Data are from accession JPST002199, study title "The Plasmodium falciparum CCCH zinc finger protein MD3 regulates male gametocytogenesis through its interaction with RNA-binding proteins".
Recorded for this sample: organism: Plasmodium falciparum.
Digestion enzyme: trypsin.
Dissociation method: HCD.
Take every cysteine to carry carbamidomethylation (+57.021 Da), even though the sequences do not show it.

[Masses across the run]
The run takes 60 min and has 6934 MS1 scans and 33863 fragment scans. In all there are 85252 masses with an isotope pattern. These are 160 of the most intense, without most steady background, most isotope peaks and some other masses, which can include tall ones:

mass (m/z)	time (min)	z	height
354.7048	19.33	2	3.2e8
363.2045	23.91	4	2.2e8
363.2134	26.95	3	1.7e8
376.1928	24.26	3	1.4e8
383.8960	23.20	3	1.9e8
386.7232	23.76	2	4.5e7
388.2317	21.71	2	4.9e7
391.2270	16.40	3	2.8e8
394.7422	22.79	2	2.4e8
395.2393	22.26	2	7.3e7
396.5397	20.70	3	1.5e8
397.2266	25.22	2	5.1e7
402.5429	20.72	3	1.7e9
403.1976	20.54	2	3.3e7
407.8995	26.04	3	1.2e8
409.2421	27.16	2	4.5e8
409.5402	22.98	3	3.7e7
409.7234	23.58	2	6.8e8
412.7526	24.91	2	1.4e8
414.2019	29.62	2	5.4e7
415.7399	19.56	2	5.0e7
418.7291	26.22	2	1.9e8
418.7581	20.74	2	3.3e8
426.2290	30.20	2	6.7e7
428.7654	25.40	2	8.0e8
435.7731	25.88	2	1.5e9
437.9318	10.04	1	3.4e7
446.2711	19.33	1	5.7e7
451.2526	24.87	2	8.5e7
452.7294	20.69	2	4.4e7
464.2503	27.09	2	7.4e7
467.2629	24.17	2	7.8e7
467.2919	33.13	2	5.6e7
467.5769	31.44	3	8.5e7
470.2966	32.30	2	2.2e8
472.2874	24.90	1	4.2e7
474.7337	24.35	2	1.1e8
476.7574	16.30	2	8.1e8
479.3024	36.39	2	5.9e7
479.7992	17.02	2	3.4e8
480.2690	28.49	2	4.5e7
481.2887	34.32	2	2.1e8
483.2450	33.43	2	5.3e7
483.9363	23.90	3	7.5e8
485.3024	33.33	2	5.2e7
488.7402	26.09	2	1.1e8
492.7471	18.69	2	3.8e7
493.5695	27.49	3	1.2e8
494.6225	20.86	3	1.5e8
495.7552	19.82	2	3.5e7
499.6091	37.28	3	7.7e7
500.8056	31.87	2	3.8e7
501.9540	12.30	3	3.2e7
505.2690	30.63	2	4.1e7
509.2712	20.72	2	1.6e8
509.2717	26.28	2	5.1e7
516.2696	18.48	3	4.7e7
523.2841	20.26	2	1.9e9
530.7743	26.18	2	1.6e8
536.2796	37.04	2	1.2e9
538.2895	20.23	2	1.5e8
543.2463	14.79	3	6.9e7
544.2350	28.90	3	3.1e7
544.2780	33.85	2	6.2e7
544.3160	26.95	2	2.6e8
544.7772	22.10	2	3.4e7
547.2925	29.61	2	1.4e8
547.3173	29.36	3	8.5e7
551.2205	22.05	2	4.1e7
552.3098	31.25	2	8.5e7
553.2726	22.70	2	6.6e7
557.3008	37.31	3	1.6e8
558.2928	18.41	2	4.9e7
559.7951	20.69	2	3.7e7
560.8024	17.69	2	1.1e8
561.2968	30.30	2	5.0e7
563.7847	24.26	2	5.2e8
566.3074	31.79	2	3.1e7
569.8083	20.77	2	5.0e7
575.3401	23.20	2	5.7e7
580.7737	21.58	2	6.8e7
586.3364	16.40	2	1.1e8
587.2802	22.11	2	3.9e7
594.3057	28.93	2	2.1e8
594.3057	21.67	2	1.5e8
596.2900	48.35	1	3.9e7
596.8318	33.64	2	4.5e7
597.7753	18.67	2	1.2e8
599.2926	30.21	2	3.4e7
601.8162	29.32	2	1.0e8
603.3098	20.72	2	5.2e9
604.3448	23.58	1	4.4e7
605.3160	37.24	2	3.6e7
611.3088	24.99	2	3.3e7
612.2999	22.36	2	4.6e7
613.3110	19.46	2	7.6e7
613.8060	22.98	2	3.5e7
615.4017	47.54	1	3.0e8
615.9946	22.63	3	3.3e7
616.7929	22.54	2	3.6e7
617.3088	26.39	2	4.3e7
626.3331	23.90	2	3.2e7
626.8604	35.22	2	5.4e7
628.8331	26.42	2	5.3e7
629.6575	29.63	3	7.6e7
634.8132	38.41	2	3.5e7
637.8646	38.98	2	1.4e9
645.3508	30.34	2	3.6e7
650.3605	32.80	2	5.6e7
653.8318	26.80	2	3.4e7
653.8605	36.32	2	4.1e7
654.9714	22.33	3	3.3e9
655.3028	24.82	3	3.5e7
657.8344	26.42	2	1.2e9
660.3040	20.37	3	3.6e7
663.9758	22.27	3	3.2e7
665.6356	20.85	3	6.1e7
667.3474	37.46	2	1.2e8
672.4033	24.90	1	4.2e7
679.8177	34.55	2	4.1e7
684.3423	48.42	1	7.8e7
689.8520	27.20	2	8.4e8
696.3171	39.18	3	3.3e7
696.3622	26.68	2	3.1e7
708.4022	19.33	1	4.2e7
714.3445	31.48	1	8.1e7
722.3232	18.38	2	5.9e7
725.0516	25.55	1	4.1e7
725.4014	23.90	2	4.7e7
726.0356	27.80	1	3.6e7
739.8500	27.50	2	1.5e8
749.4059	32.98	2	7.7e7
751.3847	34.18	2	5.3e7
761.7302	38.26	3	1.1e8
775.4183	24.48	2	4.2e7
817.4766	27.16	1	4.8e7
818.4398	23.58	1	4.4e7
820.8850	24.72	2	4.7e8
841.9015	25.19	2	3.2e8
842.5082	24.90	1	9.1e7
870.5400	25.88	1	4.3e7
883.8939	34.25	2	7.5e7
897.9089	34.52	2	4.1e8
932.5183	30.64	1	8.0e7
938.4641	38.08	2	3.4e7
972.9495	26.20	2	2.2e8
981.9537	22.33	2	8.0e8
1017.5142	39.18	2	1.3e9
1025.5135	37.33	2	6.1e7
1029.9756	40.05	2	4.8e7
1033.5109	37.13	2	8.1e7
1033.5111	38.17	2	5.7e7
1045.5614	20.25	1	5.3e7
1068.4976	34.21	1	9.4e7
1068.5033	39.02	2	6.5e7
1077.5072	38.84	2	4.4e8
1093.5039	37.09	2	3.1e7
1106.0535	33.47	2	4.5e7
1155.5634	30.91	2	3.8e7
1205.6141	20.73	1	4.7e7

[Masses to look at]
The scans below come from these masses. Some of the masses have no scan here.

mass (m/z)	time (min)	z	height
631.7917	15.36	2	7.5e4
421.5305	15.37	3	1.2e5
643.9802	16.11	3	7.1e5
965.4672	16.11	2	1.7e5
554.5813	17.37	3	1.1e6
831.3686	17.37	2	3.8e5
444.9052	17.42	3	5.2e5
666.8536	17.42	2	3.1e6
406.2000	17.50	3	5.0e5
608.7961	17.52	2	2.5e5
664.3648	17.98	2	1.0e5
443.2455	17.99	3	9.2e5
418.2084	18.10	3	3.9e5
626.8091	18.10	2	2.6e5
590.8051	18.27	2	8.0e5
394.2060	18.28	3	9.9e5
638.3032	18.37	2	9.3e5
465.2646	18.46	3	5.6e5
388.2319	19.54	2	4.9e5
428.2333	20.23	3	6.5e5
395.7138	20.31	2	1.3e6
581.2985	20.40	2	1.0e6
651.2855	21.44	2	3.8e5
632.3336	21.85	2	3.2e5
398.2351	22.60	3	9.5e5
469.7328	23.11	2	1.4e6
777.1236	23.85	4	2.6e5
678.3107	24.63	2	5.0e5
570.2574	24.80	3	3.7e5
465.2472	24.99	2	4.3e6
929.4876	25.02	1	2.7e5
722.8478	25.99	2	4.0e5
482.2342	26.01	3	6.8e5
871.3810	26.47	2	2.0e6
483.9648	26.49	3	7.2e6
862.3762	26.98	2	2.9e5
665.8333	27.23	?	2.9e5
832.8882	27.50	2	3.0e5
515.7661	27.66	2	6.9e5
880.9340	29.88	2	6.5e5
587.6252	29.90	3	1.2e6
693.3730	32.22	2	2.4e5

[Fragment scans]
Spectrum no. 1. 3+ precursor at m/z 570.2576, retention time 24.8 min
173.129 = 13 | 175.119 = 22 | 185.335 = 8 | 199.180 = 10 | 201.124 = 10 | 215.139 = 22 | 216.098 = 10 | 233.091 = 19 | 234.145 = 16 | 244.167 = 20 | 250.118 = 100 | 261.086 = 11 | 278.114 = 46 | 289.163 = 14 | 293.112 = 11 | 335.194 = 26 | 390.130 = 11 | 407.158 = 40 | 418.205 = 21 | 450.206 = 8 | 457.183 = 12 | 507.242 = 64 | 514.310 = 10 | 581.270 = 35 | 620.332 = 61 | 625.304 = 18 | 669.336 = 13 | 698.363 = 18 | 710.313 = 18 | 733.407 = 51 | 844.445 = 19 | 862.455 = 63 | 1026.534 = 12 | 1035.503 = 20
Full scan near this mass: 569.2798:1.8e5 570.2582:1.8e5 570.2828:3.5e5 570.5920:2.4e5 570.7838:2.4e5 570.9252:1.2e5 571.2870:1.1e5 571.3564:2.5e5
Proposed peptide: GDFHVLSNEEYENR
Conf.: 99%
Peak labels: 175.119 is y1, 289.163 is y2, 418.205 is y3, 457.183 is b4, 581.270 is y4, 669.336 is b6, 710.313 is y5
Further peaks fit a co-eluting peptide: NYELIGDTSK, 2+, precursor 570.28. Ions: 234.145 is y2, 278.114 is b2, 335.194 is y3, 407.158 is b3, 507.242 is y5, 733.407 is y7, 862.455 is y8

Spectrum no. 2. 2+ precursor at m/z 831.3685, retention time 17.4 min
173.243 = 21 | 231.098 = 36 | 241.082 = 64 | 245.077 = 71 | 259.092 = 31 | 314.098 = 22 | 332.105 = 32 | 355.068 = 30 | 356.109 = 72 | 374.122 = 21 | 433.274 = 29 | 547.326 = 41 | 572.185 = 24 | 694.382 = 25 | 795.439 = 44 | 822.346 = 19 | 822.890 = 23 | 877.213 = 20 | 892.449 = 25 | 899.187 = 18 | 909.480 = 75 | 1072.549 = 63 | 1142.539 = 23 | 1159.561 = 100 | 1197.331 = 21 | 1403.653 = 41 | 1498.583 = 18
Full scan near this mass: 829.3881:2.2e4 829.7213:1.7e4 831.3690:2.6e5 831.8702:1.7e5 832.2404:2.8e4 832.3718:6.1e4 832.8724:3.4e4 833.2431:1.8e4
Proposed peptide: EEDESYNTFNGTKK
Conf.: 99%
Peak labels: 231.098 is a2, 241.082 is b2-H2O, 245.077 is int ED, 259.092 is b2, 356.109 is b3-H2O, 374.122 is b3, 433.274 is y4, 547.326 is y5, 572.185 is b5-H2O, 694.382 is y6, 795.439 is y7, 892.449 is y8-NH3, 909.480 is y8, 1072.549 is y9, 1142.539 is y10-NH3, 1159.561 is y10, 1403.653 is y12, 1498.583 is b13-NH3

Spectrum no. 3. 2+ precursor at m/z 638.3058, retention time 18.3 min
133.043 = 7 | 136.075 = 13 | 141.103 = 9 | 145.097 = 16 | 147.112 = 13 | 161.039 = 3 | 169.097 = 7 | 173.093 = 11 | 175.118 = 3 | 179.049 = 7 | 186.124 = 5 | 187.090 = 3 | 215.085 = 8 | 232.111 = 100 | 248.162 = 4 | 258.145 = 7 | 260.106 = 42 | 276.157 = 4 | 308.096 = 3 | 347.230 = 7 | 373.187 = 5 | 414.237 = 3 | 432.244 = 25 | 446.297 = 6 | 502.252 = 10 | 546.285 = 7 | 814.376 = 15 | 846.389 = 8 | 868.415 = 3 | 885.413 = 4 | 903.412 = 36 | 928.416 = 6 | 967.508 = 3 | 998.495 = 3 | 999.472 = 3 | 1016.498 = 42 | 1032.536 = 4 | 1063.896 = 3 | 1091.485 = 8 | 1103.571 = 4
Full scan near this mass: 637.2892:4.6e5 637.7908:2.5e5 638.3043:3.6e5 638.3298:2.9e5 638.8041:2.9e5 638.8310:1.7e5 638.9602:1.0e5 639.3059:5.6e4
Proposed peptide: CVLGGNENPSTK
Conf.: 99%
Peak labels: 133.043 is a1, 147.112 is y1, 232.111 is a2, 248.162 is y2, 260.106 is b2, 373.187 is b3, 414.237 is y4-H2O, 432.244 is y4, 546.285 is y5, 846.389 is y8, 903.412 is y9, 998.495 is y10-H2O, 999.472 is y10-NH3, 1016.498 is y10

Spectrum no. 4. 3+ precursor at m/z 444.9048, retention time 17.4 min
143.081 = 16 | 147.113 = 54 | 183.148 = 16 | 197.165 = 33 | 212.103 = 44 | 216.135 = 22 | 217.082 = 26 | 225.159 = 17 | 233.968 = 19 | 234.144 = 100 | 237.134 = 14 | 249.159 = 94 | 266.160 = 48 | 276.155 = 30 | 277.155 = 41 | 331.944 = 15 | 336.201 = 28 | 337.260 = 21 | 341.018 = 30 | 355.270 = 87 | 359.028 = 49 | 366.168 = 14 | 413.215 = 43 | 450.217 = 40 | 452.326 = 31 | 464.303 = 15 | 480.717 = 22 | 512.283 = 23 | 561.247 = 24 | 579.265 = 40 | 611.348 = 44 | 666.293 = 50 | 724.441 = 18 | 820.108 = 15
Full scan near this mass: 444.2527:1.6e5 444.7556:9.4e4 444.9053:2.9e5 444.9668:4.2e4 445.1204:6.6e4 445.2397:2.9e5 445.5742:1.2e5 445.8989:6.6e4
Proposed peptide: KLIPNTSESESK
Conf.: 99%
Peak labels: 147.113 is y1, 212.103 is int PN, 216.135 is y2-H2O, 217.082 is int SE, 225.159 is b2-NH3, 234.144 is y2, 337.260 is b3-H2O, 355.270 is b3, 450.217 is y4, 452.326 is b4, 480.717 is y9-H2O++, 561.247 is y5-H2O, 579.265 is y5, 666.293 is y6

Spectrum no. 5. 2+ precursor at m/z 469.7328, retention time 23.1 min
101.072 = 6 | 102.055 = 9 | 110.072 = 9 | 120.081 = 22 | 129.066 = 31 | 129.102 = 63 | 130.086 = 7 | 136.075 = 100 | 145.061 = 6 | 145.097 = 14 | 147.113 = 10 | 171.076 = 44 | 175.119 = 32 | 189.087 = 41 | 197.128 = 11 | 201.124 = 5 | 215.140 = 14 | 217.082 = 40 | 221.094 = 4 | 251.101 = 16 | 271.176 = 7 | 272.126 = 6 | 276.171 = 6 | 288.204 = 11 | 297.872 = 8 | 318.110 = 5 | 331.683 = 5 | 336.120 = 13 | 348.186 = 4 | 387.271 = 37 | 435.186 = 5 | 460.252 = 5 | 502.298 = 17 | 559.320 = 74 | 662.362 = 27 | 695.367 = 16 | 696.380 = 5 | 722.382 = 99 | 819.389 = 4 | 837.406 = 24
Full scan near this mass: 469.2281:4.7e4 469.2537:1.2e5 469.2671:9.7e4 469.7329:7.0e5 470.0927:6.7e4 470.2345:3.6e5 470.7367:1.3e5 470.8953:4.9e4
Proposed peptide: TDYGDVIR
Conf.: 99%
Peak labels: 136.075 is imm Y, 175.119 is y1, 189.087 is a2, 217.082 is b2, 221.094 is int YG, 271.176 is y2-NH3, 272.126 is int GDV, 288.204 is y2, 336.120 is int DYG, 387.271 is y3, 435.186 is int YGDV, 502.298 is y4, 559.320 is y5, 722.382 is y6, 837.406 is y7

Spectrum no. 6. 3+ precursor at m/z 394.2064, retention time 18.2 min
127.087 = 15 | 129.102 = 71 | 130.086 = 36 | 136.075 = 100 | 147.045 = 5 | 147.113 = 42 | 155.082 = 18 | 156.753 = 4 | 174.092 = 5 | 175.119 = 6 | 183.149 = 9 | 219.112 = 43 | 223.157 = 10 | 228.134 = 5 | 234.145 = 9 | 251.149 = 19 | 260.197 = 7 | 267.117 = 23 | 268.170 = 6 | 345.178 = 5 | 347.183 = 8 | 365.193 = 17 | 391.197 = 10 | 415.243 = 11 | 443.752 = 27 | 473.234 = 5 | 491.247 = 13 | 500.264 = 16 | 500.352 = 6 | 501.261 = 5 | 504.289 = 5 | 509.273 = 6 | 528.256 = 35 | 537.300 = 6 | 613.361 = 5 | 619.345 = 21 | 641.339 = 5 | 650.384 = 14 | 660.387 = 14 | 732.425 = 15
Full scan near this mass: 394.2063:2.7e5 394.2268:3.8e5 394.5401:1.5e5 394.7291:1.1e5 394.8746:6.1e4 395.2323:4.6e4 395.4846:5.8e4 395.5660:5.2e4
Proposed peptide: YMGPLKEQSK
Conf.: 99%
Peak labels: 127.087 is int GP-CO, 129.102 is y1-H2O, 130.086 is y1-NH3, 136.075 is imm Y, 147.113 is y1, 155.082 is int GP, 234.145 is y2, 267.117 is a2, 345.178 is y3-NH3, 415.243 is y7++, 443.752 is y8++, 473.234 is y4-H2O, 491.247 is y4, 500.264 is y9-H2O++, 509.273 is y9++, 619.345 is y5, 732.425 is y6

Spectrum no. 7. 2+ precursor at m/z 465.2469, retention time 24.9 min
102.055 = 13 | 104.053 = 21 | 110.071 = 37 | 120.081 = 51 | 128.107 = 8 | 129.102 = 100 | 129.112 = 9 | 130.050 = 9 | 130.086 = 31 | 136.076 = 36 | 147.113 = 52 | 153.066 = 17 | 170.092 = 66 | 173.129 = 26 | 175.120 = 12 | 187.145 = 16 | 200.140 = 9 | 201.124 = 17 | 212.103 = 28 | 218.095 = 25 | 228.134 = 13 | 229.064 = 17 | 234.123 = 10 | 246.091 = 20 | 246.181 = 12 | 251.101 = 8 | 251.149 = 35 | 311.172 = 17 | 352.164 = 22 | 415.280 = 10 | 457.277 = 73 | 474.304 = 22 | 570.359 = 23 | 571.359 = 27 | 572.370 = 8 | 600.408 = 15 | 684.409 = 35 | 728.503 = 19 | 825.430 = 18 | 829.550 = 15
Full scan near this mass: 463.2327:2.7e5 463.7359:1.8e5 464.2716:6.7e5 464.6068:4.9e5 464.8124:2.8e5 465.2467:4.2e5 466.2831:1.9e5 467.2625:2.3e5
Proposed peptide: NMNLPNVK
Conf.: 99%
Peak labels: 104.053 is imm M, 129.102 is y1-H2O, 130.086 is y1-NH3, 147.113 is y1, 218.095 is a2, 229.064 is b2-NH3, 246.091 is b2, 246.181 is y2, 311.172 is int PNV, 457.277 is y4, 570.359 is y5, 684.409 is y6

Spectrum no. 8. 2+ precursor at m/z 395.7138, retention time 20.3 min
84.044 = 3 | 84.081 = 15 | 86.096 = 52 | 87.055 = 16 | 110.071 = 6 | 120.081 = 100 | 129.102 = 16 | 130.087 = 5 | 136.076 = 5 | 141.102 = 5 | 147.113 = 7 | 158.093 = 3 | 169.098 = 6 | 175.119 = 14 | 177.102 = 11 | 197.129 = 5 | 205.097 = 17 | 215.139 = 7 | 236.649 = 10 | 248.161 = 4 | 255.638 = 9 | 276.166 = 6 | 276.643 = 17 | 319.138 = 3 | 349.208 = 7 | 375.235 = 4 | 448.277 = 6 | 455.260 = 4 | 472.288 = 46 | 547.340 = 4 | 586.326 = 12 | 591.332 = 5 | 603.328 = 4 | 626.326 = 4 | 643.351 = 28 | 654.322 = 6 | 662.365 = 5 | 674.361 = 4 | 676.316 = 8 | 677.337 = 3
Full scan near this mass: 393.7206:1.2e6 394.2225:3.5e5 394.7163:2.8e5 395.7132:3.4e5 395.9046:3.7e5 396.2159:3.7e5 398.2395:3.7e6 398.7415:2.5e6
Proposed peptide: FGNPSLR
Conf.: 99%
Peak labels: 86.096 is imm L/I, 87.055 is imm N, 120.081 is imm F, 158.093 is y1-NH3, 175.119 is y1, 177.102 is a2, 205.097 is b2, 236.649 is y4++, 319.138 is b3, 375.235 is y3, 455.260 is y4-NH3, 472.288 is y4, 586.326 is y5, 626.326 is y6-NH3, 643.351 is y6

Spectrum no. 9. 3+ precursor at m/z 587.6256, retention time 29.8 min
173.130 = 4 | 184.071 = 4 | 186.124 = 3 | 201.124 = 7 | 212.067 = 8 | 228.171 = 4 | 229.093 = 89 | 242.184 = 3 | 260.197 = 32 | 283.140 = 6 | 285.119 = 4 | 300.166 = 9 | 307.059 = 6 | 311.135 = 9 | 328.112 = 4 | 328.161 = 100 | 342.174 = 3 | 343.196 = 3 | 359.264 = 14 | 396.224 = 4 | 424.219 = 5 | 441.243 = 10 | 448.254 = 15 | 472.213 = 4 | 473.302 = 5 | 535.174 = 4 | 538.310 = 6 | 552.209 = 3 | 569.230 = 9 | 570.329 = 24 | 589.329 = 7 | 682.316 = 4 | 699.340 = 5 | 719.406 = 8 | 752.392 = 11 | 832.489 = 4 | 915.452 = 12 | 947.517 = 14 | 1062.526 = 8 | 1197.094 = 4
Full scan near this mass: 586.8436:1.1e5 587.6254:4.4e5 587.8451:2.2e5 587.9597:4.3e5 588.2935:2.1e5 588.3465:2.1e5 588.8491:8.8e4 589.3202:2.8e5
Proposed peptide: DKNNNIFYYNNLTK
Conf.: 90%
Peak labels: 285.119 is b5-NH3++, 472.213 is b4, 569.230 is b5-NH3, 589.329 is y5, 682.316 is b6-NH3, 699.340 is b6, 752.392 is y6, 915.452 is y7, 1062.526 is y8
Further peaks fit a co-eluting peptide: VKDISLAPFGK, 2+, precursor 587.85. Ions: 228.171 is b2, 343.196 is b3, 448.254 is y4, 719.406 is y7, 832.489 is y8, 947.517 is y9

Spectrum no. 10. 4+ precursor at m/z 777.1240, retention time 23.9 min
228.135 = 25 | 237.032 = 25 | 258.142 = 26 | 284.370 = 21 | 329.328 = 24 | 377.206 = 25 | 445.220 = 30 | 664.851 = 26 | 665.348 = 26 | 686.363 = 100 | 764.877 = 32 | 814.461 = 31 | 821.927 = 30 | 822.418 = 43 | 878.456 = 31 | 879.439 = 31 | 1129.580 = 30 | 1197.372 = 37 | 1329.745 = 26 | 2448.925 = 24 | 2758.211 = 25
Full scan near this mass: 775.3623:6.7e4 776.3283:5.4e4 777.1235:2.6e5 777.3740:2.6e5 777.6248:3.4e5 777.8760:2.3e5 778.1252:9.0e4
Proposed peptide: GSSTSDKNTTENQLNAEAQSEVKPQWQK
Conf.: 90%
Peak labels: 228.135 is int LN, 258.142 is y2-NH3, 377.206 is y9+++, 664.851 is y11++, 665.348 is y11++ 13C, 686.363 is y5, 814.461 is y6, 821.927 is y14++, 878.456 is y15++

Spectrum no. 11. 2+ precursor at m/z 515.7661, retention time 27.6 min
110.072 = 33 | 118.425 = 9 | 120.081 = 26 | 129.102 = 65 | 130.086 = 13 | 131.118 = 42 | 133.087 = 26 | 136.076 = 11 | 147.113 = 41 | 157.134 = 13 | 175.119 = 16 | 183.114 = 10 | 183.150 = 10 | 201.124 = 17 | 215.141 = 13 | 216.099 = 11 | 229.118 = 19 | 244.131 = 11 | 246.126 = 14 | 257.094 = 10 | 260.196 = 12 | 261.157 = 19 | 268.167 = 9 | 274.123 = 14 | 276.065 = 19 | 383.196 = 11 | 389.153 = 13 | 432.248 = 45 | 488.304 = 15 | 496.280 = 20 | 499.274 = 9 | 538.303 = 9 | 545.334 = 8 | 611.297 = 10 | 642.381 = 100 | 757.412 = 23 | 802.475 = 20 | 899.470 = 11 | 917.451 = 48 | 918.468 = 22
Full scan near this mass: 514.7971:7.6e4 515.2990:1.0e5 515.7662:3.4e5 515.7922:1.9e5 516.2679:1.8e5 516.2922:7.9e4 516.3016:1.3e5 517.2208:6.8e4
Proposed peptide: ICDPIGLDK
Conf.: 99%
Peak labels: 129.102 is y1-H2O, 130.086 is y1-NH3, 147.113 is y1, 244.131 is y2-H2O, 246.126 is a2, 268.167 is int PIG, 274.123 is b2, 383.196 is int DPIG, 389.153 is b3, 432.248 is y4, 496.280 is int PIGLD, 545.334 is y5, 642.381 is y6, 757.412 is y7, 917.451 is y8

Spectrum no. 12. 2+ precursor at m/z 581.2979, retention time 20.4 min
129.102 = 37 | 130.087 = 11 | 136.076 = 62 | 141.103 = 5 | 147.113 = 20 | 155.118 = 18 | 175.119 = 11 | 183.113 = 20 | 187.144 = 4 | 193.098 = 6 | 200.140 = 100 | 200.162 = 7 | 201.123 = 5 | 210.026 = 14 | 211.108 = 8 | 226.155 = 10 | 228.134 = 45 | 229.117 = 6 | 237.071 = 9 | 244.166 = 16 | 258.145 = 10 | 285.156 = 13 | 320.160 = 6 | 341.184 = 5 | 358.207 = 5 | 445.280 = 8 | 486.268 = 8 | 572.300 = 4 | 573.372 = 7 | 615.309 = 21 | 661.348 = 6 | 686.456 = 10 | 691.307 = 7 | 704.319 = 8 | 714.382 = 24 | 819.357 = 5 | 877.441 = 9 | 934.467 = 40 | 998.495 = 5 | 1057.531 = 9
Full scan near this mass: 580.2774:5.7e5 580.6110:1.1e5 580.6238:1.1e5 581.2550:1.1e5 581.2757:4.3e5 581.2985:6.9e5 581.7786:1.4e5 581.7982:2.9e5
Proposed peptide: NLGYVEQNPK
Conf.: 99%
Peak labels: 129.102 is y1-H2O, 130.087 is y1-NH3, 136.076 is imm Y, 147.113 is y1, 200.140 is a2, 201.123 is int VE-CO, 211.108 is b2-NH3, 226.155 is y2-H2O, 228.134 is b2, 229.117 is int VE, 244.166 is y2, 285.156 is b3, 320.160 is int GYV, 341.184 is y3-NH3, 358.207 is y3, 486.268 is y4, 572.300 is parent-H2O++, 615.309 is y5, 714.382 is y6, 877.441 is y7, 934.467 is y8

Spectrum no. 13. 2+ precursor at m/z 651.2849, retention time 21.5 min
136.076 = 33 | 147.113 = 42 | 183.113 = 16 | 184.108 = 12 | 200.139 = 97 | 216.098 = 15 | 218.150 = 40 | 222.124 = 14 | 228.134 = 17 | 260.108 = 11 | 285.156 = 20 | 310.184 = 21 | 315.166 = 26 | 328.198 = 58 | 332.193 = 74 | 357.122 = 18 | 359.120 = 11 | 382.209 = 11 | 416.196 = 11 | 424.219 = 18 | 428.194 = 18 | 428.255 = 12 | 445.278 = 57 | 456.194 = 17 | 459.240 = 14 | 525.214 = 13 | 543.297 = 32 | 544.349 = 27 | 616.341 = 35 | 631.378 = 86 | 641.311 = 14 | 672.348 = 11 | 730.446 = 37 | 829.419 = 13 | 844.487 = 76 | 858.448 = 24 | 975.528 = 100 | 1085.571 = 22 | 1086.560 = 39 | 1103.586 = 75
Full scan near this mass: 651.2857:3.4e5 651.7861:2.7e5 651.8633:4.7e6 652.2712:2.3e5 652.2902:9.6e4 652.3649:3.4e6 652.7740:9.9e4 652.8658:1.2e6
Proposed peptide: NEDNEYINYK
Conf.: 90%
Peak labels: 136.076 is imm Y, 147.113 is y1, 216.098 is a2, 359.120 is b3, 424.219 is y3, 829.419 is y6
Further peaks fit a co-eluting peptide: AKQMNVSVINAK, 2+, precursor 651.86. Ions: 200.139 is b2, 218.150 is y2, 328.198 is b3, 332.193 is y3, 445.278 is y4, 459.240 is b4, 544.349 is y5, 631.378 is y6, 672.348 is b6, 730.446 is y7, 844.487 is y8, 858.448 is b8, 975.528 is y9, 1085.571 is b10, 1103.586 is y10

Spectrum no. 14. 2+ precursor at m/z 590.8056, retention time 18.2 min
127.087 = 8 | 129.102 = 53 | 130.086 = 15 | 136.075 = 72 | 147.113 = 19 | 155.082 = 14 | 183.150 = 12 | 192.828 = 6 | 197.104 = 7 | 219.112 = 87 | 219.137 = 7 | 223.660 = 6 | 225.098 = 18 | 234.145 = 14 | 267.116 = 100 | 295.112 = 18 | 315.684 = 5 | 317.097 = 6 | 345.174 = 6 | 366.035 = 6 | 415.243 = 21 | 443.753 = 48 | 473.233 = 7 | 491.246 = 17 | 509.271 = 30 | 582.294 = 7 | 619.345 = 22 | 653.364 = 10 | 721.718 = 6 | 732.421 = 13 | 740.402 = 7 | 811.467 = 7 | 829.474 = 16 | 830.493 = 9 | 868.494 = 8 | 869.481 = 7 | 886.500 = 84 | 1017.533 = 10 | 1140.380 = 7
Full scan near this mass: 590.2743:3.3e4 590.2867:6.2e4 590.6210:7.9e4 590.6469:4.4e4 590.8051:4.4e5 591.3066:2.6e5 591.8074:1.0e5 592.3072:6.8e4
Same neutral mass as scan 6, at another charge and at about the same time. Recurring here: scan 6's y1, y2, y4, y5, y6, y7++, y8++ and y9++.
Proposed peptide: YMGPLKEQSK
Conf.: 99%
Peak labels: 127.087 is int GP-CO, 129.102 is y1-H2O, 130.086 is y1-NH3, 136.075 is imm Y, 147.113 is y1, 155.082 is int GP, 234.145 is y2, 267.116 is a2, 295.112 is b2, 345.174 is y3-NH3, 415.243 is y7++, 443.753 is y8++, 473.233 is y4-H2O, 491.246 is y4, 509.271 is y9++, 582.294 is parent-NH3++, 619.345 is y5, 732.421 is y6, 811.467 is y7-H2O, 829.474 is y7, 868.494 is y8-H2O, 869.481 is y8-NH3, 886.500 is y8, 1017.533 is y9

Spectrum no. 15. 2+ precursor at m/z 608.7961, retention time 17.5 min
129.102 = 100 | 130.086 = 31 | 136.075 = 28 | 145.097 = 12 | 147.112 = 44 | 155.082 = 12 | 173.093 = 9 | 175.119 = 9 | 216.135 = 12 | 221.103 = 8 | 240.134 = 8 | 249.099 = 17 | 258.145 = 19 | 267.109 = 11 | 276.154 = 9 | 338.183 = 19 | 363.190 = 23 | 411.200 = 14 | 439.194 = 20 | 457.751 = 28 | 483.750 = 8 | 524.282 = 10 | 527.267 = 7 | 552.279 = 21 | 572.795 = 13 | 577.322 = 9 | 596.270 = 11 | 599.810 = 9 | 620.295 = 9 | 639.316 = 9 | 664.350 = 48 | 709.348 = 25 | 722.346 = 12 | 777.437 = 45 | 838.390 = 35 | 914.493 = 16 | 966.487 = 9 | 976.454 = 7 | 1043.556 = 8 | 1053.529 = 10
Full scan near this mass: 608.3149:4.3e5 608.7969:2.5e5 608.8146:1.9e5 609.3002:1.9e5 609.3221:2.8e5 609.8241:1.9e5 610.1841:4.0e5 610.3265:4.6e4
Proposed peptide: YSKEIEEYR
Conf.: 99%
Peak labels: 136.075 is imm Y, 175.119 is y1, 338.183 is y2, 483.750 is y7++, 527.267 is y8++, 596.270 is y4, 709.348 is y5, 838.390 is y6, 966.487 is y7, 1053.529 is y8

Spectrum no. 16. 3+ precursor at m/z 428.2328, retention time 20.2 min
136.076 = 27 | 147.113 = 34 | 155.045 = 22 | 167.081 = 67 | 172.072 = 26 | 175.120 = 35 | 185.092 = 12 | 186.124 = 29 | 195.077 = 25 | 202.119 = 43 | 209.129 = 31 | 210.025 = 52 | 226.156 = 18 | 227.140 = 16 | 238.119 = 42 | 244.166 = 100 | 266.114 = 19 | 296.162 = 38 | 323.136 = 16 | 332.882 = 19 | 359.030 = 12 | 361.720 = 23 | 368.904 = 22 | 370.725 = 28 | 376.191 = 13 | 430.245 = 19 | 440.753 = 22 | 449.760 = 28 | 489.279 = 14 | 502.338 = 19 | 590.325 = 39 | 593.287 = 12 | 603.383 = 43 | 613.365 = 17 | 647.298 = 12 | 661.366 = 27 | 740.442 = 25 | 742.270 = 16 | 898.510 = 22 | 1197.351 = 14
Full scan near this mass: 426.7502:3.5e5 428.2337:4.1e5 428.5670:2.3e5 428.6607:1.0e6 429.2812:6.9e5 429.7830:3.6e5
Proposed peptide: GNNVGTHTTLLR
Conf.: 99%
Peak labels: 155.045 is b2-NH3, 172.072 is b2, 175.120 is y1, 361.720 is y6-H2O++, 370.725 is y6++, 440.753 is y8-H2O++, 449.760 is y8++, 502.338 is y4, 603.383 is y5, 740.442 is y6, 898.510 is y8

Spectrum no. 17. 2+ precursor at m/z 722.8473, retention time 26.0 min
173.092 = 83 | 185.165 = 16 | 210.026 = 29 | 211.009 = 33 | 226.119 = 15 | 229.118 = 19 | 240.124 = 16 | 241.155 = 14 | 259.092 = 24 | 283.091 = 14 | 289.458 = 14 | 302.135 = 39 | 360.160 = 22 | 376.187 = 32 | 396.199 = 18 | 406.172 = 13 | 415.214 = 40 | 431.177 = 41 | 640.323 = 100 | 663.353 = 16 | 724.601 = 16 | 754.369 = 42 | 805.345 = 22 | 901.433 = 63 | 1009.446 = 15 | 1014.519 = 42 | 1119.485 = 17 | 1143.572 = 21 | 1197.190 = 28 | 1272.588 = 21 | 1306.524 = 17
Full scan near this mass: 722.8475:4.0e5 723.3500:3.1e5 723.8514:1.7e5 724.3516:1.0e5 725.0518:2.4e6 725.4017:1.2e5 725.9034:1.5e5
Proposed peptide: TAEEIFNPQHMK
Conf.: 99%
Peak labels: 173.092 is b2, 226.119 is int PQ, 259.092 is int EE, 302.135 is b3, 415.214 is y3, 431.177 is b4, 640.323 is y5, 754.369 is y6, 901.433 is y7, 1014.519 is y8, 1143.572 is y9

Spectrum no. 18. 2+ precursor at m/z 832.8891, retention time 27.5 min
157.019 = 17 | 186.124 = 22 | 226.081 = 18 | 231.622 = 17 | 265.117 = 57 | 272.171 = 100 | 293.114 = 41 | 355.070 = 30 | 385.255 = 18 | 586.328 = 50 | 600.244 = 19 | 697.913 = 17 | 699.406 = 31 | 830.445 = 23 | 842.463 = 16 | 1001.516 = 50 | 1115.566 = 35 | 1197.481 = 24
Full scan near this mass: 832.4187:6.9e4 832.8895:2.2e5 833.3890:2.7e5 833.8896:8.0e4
Proposed peptide: YEEQNGNMINSIPR
Conf.: 99%
Peak labels: 265.117 is a2, 272.171 is y2, 293.114 is b2, 385.255 is y3, 586.328 is y5, 699.406 is y6, 830.445 is y7, 1001.516 is y9, 1115.566 is y10

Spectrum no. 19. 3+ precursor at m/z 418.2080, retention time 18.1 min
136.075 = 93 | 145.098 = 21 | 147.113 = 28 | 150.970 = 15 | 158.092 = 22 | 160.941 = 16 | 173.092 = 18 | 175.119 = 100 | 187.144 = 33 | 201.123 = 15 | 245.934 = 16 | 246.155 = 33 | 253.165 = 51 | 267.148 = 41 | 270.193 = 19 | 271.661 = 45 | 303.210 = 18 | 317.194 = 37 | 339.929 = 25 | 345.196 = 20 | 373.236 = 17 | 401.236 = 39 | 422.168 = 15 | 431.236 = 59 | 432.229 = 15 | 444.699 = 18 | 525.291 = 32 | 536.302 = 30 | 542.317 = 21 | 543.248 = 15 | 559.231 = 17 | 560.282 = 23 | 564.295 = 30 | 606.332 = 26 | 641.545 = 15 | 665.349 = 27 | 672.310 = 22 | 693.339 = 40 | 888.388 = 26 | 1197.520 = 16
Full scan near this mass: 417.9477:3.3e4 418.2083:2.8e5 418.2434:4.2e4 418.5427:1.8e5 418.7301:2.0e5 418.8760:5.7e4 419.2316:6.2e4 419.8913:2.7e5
Proposed peptide: IRMYEENAAR
Conf.: 99%
Peak labels: 136.075 is imm Y, 158.092 is y1-NH3, 175.119 is y1, 201.123 is b3++, 246.155 is y2, 253.165 is b2-NH3, 270.193 is b2, 317.194 is y3, 373.236 is a3, 401.236 is b3, 431.236 is y4, 536.302 is a4, 543.248 is y5-NH3, 560.282 is y5, 564.295 is b4, 665.349 is a5, 693.339 is b5

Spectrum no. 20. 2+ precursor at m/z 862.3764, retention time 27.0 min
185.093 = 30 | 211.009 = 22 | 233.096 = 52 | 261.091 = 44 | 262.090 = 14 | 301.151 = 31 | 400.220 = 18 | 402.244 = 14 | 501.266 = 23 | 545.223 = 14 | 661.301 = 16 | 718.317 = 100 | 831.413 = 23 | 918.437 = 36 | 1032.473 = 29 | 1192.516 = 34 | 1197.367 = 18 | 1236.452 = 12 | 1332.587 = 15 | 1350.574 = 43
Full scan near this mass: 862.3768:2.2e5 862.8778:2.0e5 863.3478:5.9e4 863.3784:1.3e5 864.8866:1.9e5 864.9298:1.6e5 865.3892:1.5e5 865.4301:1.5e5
Proposed peptide: EMLGTCNSIGCTVD[Dehydrated]GK
Conf.: 85%
Peak labels: 233.096 is a2, 261.091 is b2, 301.151 is y3, 400.220 is y4, 501.266 is y5, 661.301 is y6, 718.317 is y7, 831.413 is y8, 918.437 is y9, 1032.473 is y10, 1192.516 is y11, 1332.587 is y13-H2O, 1350.574 is y13

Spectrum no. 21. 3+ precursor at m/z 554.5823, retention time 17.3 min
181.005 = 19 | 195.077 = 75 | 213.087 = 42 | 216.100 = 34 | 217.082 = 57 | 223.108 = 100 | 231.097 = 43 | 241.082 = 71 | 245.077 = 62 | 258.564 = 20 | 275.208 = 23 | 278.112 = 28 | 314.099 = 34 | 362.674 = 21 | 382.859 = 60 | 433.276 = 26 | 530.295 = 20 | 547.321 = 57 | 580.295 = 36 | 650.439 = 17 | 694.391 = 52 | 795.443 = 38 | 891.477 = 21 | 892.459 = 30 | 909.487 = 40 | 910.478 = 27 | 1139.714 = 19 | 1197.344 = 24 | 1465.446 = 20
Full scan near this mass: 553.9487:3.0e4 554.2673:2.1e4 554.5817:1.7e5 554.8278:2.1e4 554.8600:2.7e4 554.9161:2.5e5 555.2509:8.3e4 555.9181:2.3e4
Same neutral mass as scan 2, in a different charge state and at about the same time. Recurring here: scan 2's y4, y5, y6, y7 and y8.
Proposed peptide: EEDESYNTFNGTKK
Conf.: 99%
Peak labels: 216.100 is int NT, 217.082 is int ES, 231.097 is a2, 241.082 is b2-H2O, 245.077 is int ED, 275.208 is y2, 433.276 is y4, 530.295 is y5-NH3, 547.321 is y5, 580.295 is y10++, 694.391 is y6, 795.443 is y7, 891.477 is y8-H2O, 892.459 is y8-NH3, 909.487 is y8

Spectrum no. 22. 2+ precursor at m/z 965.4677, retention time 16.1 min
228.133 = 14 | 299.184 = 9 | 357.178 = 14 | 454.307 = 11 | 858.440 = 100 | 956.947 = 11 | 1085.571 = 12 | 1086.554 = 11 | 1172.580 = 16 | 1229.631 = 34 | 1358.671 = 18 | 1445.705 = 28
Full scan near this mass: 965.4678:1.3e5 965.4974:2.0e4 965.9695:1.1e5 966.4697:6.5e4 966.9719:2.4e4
Proposed peptide: INEQSEGSNLPSEQNKR
Conf.: 99%
Peak labels: 228.133 is b2, 357.178 is b3, 858.440 is y7, 956.947 is parent-NH3++, 1085.571 is y9, 1229.631 is y11, 1358.671 is y12, 1445.705 is y13

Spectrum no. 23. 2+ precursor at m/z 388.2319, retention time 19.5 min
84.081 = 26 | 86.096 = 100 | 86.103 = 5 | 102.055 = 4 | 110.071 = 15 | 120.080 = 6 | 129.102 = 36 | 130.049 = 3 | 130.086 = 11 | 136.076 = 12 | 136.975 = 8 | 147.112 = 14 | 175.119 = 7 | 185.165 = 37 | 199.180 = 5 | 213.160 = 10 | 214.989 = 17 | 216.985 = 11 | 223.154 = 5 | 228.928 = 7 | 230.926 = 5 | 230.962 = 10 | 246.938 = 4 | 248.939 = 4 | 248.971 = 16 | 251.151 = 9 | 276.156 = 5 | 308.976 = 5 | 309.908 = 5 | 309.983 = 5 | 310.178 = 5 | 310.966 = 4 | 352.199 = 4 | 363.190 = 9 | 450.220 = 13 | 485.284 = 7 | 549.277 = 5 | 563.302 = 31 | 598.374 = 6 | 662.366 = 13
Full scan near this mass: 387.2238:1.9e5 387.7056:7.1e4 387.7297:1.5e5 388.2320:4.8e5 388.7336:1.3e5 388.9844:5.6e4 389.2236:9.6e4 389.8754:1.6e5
Proposed peptide: LVLSSEK
Conf.: 95%
Peak labels: 84.081 is imm K-NH3, 86.096 is imm L/I, 102.055 is imm E, 129.102 is y1-H2O, 130.086 is y1-NH3, 147.112 is y1, 185.165 is a2, 213.160 is b2, 276.156 is y2, 363.190 is y3, 450.220 is y4, 563.302 is y5, 662.366 is y6

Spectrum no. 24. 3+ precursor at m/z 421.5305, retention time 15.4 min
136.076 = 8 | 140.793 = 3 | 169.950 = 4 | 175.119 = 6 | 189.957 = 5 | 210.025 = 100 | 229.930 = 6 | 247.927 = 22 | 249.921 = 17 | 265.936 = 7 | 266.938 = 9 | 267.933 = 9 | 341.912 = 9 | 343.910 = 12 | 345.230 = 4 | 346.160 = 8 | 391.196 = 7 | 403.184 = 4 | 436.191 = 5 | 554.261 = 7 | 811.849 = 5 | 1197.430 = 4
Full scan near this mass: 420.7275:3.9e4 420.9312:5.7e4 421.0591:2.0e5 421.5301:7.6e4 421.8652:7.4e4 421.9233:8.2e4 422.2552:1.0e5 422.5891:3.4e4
Proposed peptide: NEITNHYSER
Conf.: 99%
Peak labels: 136.076 is imm Y, 175.119 is y1, 346.160 is y5++, 391.196 is y3, 403.184 is y6++, 554.261 is y4

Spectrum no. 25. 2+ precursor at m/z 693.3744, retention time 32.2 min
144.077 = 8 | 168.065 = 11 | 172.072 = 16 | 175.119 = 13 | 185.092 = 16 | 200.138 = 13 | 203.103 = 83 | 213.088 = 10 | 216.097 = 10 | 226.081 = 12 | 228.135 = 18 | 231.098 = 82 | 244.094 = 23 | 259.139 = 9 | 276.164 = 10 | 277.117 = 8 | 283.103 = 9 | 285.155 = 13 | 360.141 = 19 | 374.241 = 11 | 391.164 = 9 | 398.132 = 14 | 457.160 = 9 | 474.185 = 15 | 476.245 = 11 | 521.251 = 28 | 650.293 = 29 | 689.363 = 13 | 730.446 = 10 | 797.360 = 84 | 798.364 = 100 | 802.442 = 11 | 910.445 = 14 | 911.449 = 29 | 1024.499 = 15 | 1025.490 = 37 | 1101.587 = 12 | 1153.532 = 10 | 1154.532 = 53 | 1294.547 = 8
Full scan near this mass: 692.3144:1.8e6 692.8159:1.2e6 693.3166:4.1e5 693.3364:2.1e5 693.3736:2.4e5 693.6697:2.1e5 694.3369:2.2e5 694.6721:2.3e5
Proposed peptide: NGLGEIINVTNNK
Conf.: 90%
Peak labels: 144.077 is a2, 172.072 is b2, 285.155 is b3, 476.245 is y4, 689.363 is y6, 802.442 is y7, 1101.587 is y10

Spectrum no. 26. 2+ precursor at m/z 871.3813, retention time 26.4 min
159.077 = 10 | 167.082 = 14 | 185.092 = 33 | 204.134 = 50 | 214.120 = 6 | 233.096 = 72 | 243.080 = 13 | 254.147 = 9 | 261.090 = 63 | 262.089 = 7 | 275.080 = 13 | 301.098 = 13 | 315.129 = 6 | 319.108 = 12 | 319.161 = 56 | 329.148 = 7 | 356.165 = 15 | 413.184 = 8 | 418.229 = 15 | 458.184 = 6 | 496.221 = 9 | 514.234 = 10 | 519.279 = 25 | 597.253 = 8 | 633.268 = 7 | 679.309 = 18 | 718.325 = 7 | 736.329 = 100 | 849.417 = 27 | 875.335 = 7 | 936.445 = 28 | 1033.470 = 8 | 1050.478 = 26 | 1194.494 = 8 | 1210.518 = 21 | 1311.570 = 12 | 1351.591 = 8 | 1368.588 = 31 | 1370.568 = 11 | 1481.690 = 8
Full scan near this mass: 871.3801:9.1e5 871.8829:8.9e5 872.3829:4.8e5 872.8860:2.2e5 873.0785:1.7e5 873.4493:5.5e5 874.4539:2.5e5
Compared with scan 20, this peptide measures about 18.01 Da heavier. Recurring here: scan 20's b2. Moved by the same mass: scan 20's y3 to 319.161, y4 to 418.229, y5 to 519.279, y6 to 679.309, y7 to 736.329.
Proposed peptide: EMLGTCNSIGCTVDGK
Conf.: 99%
Peak labels: 159.077 is int GT, 204.134 is y2, 233.096 is a2, 243.080 is b2-H2O, 261.090 is b2, 275.080 is int CN, 301.098 is int GTC-H2O, 319.108 is int GTC, 319.161 is y3, 356.165 is b3-H2O, 413.184 is b4-H2O, 418.229 is y4, 514.234 is b5-H2O, 519.279 is y5, 597.253 is y11-NH3++, 679.309 is y6, 718.325 is y7-H2O, 736.329 is y7, 849.417 is y8, 875.335 is b8-H2O, 936.445 is y9, 1033.470 is y10-NH3, 1210.518 is y11, 1311.570 is y12, 1368.588 is y13

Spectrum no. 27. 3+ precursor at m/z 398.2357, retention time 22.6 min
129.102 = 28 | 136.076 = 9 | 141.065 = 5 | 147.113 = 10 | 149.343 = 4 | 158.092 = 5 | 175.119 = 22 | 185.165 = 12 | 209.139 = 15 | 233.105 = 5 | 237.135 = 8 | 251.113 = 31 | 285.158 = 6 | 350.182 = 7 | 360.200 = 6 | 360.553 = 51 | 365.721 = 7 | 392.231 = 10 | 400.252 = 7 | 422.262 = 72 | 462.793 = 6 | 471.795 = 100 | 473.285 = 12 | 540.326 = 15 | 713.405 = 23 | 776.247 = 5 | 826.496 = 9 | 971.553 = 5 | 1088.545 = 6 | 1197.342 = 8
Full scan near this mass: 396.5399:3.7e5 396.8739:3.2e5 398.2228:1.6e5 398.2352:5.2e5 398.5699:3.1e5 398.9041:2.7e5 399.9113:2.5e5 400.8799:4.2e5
Proposed peptide: [Acetyl]-AHVITRINAR
Conf.: 99%
Peak labels: 158.092 is y1-NH3, 175.119 is y1, 209.139 is int HV-CO, 233.105 is b2-H2O, 237.135 is int HV, 251.113 is b2, 350.182 is b3, 360.200 is y3, 360.553 is y9+++, 365.721 is y6++, 392.231 is parent-H2O+++, 422.262 is y7++, 462.793 is y8-H2O++, 471.795 is y8++, 473.285 is y4, 540.326 is y9++, 713.405 is y6-NH3, 826.496 is y7-NH3

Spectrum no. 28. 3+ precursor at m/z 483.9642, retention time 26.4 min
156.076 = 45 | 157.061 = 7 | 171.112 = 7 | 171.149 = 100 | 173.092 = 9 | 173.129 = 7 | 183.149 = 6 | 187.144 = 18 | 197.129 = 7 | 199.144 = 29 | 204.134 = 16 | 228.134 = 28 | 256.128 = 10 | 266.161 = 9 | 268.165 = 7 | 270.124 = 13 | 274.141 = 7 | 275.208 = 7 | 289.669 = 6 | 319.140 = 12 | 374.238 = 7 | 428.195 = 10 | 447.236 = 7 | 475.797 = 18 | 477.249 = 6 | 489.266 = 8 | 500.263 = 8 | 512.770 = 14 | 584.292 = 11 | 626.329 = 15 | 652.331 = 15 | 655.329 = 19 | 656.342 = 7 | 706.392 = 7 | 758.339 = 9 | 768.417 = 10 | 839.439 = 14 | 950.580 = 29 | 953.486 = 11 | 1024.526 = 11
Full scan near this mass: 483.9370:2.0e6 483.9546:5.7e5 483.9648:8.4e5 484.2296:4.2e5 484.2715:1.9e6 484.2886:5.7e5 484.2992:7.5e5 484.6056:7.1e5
Proposed peptide: ITATLPTINHLKK
Conf.: 60%
Peak labels: 187.144 is a2, 197.129 is b2-H2O, 268.165 is b3-H2O, 275.208 is y2, 475.797 is y8++, 950.580 is y8
Further peaks fit a co-eluting peptide: VVAGVANALAHKYH, 3+, precursor 483.94. Ions: 156.076 is y1, 199.144 is b2, 319.140 is y2, 447.236 is y3, 584.292 is y4, 655.329 is y5, 768.417 is y6, 1024.526 is y9

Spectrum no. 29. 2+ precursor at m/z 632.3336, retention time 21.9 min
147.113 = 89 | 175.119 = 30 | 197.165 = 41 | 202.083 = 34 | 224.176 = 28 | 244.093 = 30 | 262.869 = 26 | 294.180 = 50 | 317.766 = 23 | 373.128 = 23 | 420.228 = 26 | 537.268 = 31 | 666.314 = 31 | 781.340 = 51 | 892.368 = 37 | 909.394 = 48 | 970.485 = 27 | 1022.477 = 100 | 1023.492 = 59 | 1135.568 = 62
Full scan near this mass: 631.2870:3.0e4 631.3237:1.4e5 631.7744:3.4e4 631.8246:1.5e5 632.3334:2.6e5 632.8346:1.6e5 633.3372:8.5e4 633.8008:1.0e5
Proposed peptide: KLLQDEENFK
Conf.: 99%
Peak labels: 147.113 is y1, 224.176 is b2-H2O, 244.093 is int QD, 294.180 is y2, 537.268 is y4, 666.314 is y5, 781.340 is y6, 892.368 is y7-NH3, 909.394 is y7, 970.485 is b8, 1022.477 is y8, 1135.568 is y9

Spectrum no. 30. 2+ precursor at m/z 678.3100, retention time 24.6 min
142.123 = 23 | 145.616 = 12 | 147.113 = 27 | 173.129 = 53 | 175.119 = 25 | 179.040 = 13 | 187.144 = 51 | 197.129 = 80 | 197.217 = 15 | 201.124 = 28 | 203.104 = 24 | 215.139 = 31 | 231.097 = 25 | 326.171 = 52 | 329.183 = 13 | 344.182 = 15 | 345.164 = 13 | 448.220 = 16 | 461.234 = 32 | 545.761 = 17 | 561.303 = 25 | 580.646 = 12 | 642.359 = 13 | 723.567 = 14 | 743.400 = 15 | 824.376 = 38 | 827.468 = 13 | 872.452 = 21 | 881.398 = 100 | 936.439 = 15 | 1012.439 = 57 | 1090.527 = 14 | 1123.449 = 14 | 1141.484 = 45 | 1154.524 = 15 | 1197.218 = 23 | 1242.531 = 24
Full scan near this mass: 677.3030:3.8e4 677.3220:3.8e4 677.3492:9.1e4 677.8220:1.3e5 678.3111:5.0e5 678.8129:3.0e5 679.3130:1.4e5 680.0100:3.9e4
Proposed peptide: ITEMGFSEDQAK
Conf.: 99%
Peak labels: 147.113 is y1, 187.144 is a2, 197.129 is b2-H2O, 201.124 is y2-NH3, 203.104 is int TE-CO, 215.139 is b2, 231.097 is int TE, 326.171 is b3-H2O, 329.183 is y3-NH3, 344.182 is b3, 461.234 is y4, 824.376 is y7, 881.398 is y8, 1012.439 is y9, 1141.484 is y10, 1242.531 is y11

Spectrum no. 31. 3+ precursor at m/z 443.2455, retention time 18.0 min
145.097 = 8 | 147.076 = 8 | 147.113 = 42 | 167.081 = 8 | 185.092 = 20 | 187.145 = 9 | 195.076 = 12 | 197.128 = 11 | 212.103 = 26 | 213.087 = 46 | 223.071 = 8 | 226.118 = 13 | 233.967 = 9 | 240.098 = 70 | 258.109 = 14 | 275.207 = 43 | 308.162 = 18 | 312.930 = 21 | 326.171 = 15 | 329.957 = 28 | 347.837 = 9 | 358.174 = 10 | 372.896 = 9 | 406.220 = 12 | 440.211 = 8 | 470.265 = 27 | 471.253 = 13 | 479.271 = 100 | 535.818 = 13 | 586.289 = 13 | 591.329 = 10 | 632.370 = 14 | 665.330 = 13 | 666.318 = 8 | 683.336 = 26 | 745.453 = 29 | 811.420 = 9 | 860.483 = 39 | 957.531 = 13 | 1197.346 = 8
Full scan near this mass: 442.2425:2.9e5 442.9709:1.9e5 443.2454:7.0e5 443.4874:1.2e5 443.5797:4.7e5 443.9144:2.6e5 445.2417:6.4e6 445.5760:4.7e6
Proposed peptide: EQLPDLNKDKK
Conf.: 99%
Peak labels: 147.113 is y1, 185.092 is int PD-CO, 213.087 is int PD, 240.098 is b2-H2O, 258.109 is b2, 275.207 is y2, 326.171 is int LPD, 358.174 is int NKD, 440.211 is int PDLN, 470.265 is y8-H2O++, 471.253 is int DLNK, 479.271 is y8++, 535.818 is y9++, 591.329 is y10-NH3++, 632.370 is y5, 683.336 is int PDLNKD, 745.453 is y6, 860.483 is y7, 957.531 is y8

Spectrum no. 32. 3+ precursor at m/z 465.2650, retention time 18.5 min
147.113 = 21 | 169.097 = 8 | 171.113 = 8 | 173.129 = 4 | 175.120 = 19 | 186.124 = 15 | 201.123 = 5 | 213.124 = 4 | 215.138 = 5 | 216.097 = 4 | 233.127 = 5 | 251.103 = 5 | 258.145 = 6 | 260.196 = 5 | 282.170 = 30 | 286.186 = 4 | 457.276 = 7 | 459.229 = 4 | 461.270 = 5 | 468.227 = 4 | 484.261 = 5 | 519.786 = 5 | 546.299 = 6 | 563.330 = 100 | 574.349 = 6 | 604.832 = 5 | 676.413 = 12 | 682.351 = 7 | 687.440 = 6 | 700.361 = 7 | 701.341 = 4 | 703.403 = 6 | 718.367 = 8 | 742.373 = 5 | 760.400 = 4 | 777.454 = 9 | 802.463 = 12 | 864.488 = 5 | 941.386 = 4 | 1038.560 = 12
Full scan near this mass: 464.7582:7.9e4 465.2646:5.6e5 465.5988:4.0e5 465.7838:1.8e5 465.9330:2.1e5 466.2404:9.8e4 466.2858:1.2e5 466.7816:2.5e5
Proposed peptide: GKGISSSTLPYKR
Conf.: 99%
Peak labels: 169.097 is b2-NH3, 171.113 is int GI, 173.129 is int IS-CO, 175.120 is y1, 186.124 is b2, 201.123 is int IS, 215.138 is int TL, 258.145 is int GIS, 282.170 is y4++, 286.186 is y2-NH3, 519.786 is y9++, 546.299 is b11++, 563.330 is y4, 604.832 is y11++, 676.413 is y5, 700.361 is b8-H2O, 701.341 is b8-NH3, 718.367 is b8, 777.454 is y6, 864.488 is y7, 1038.560 is y9

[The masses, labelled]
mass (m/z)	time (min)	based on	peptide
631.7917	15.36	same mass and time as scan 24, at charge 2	NEITNHYSER
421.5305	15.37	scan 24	NEITNHYSER
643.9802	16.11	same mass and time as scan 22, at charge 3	INEQSEGSNLPSEQNKR
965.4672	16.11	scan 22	INEQSEGSNLPSEQNKR
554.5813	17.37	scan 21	EEDESYNTFNGTKK
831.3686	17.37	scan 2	EEDESYNTFNGTKK
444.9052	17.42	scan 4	KLIPNTSESESK
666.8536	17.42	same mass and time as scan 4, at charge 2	KLIPNTSESESK
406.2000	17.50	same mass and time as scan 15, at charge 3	YSKEIEEYR
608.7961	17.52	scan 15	YSKEIEEYR
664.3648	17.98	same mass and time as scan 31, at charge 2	EQLPDLNKDKK
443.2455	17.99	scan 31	EQLPDLNKDKK
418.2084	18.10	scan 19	IRMYEENAAR
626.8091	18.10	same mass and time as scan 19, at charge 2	IRMYEENAAR
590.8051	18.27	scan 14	YMGPLKEQSK
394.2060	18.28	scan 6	YMGPLKEQSK
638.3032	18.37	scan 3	CVLGGNENPSTK
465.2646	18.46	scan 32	GKGISSSTLPYKR
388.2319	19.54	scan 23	LVLSSEK
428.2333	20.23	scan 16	GNNVGTHTTLLR
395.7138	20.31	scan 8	FGNPSLR
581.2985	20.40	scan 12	NLGYVEQNPK
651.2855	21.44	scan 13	NEDNEYINYK
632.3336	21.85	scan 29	KLLQDEENFK
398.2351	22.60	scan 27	[Acetyl]-AHVITRINAR
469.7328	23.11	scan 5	TDYGDVIR
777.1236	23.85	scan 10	GSSTSDKNTTENQLNAEAQSEVKPQWQK
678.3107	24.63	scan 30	ITEMGFSEDQAK
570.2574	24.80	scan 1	GDFHVLSNEEYENR
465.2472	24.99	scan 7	NMNLPNVK
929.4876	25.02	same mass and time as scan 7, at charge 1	NMNLPNVK
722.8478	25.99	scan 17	TAEEIFNPQHMK
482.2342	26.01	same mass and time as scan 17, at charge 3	TAEEIFNPQHMK
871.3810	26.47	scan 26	EMLGTCNSIGCTVDGK
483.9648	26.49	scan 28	ITATLPTINHLKK (uncertain)
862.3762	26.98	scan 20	EMLGTCNSIGCTVD[Dehydrated]GK
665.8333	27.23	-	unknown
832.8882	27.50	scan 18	YEEQNGNMINSIPR
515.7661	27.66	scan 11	ICDPIGLDK
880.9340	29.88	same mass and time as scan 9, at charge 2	DKNNNIFYYNNLTK
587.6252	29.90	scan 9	DKNNNIFYYNNLTK
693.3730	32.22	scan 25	NGLGEIINVTNNK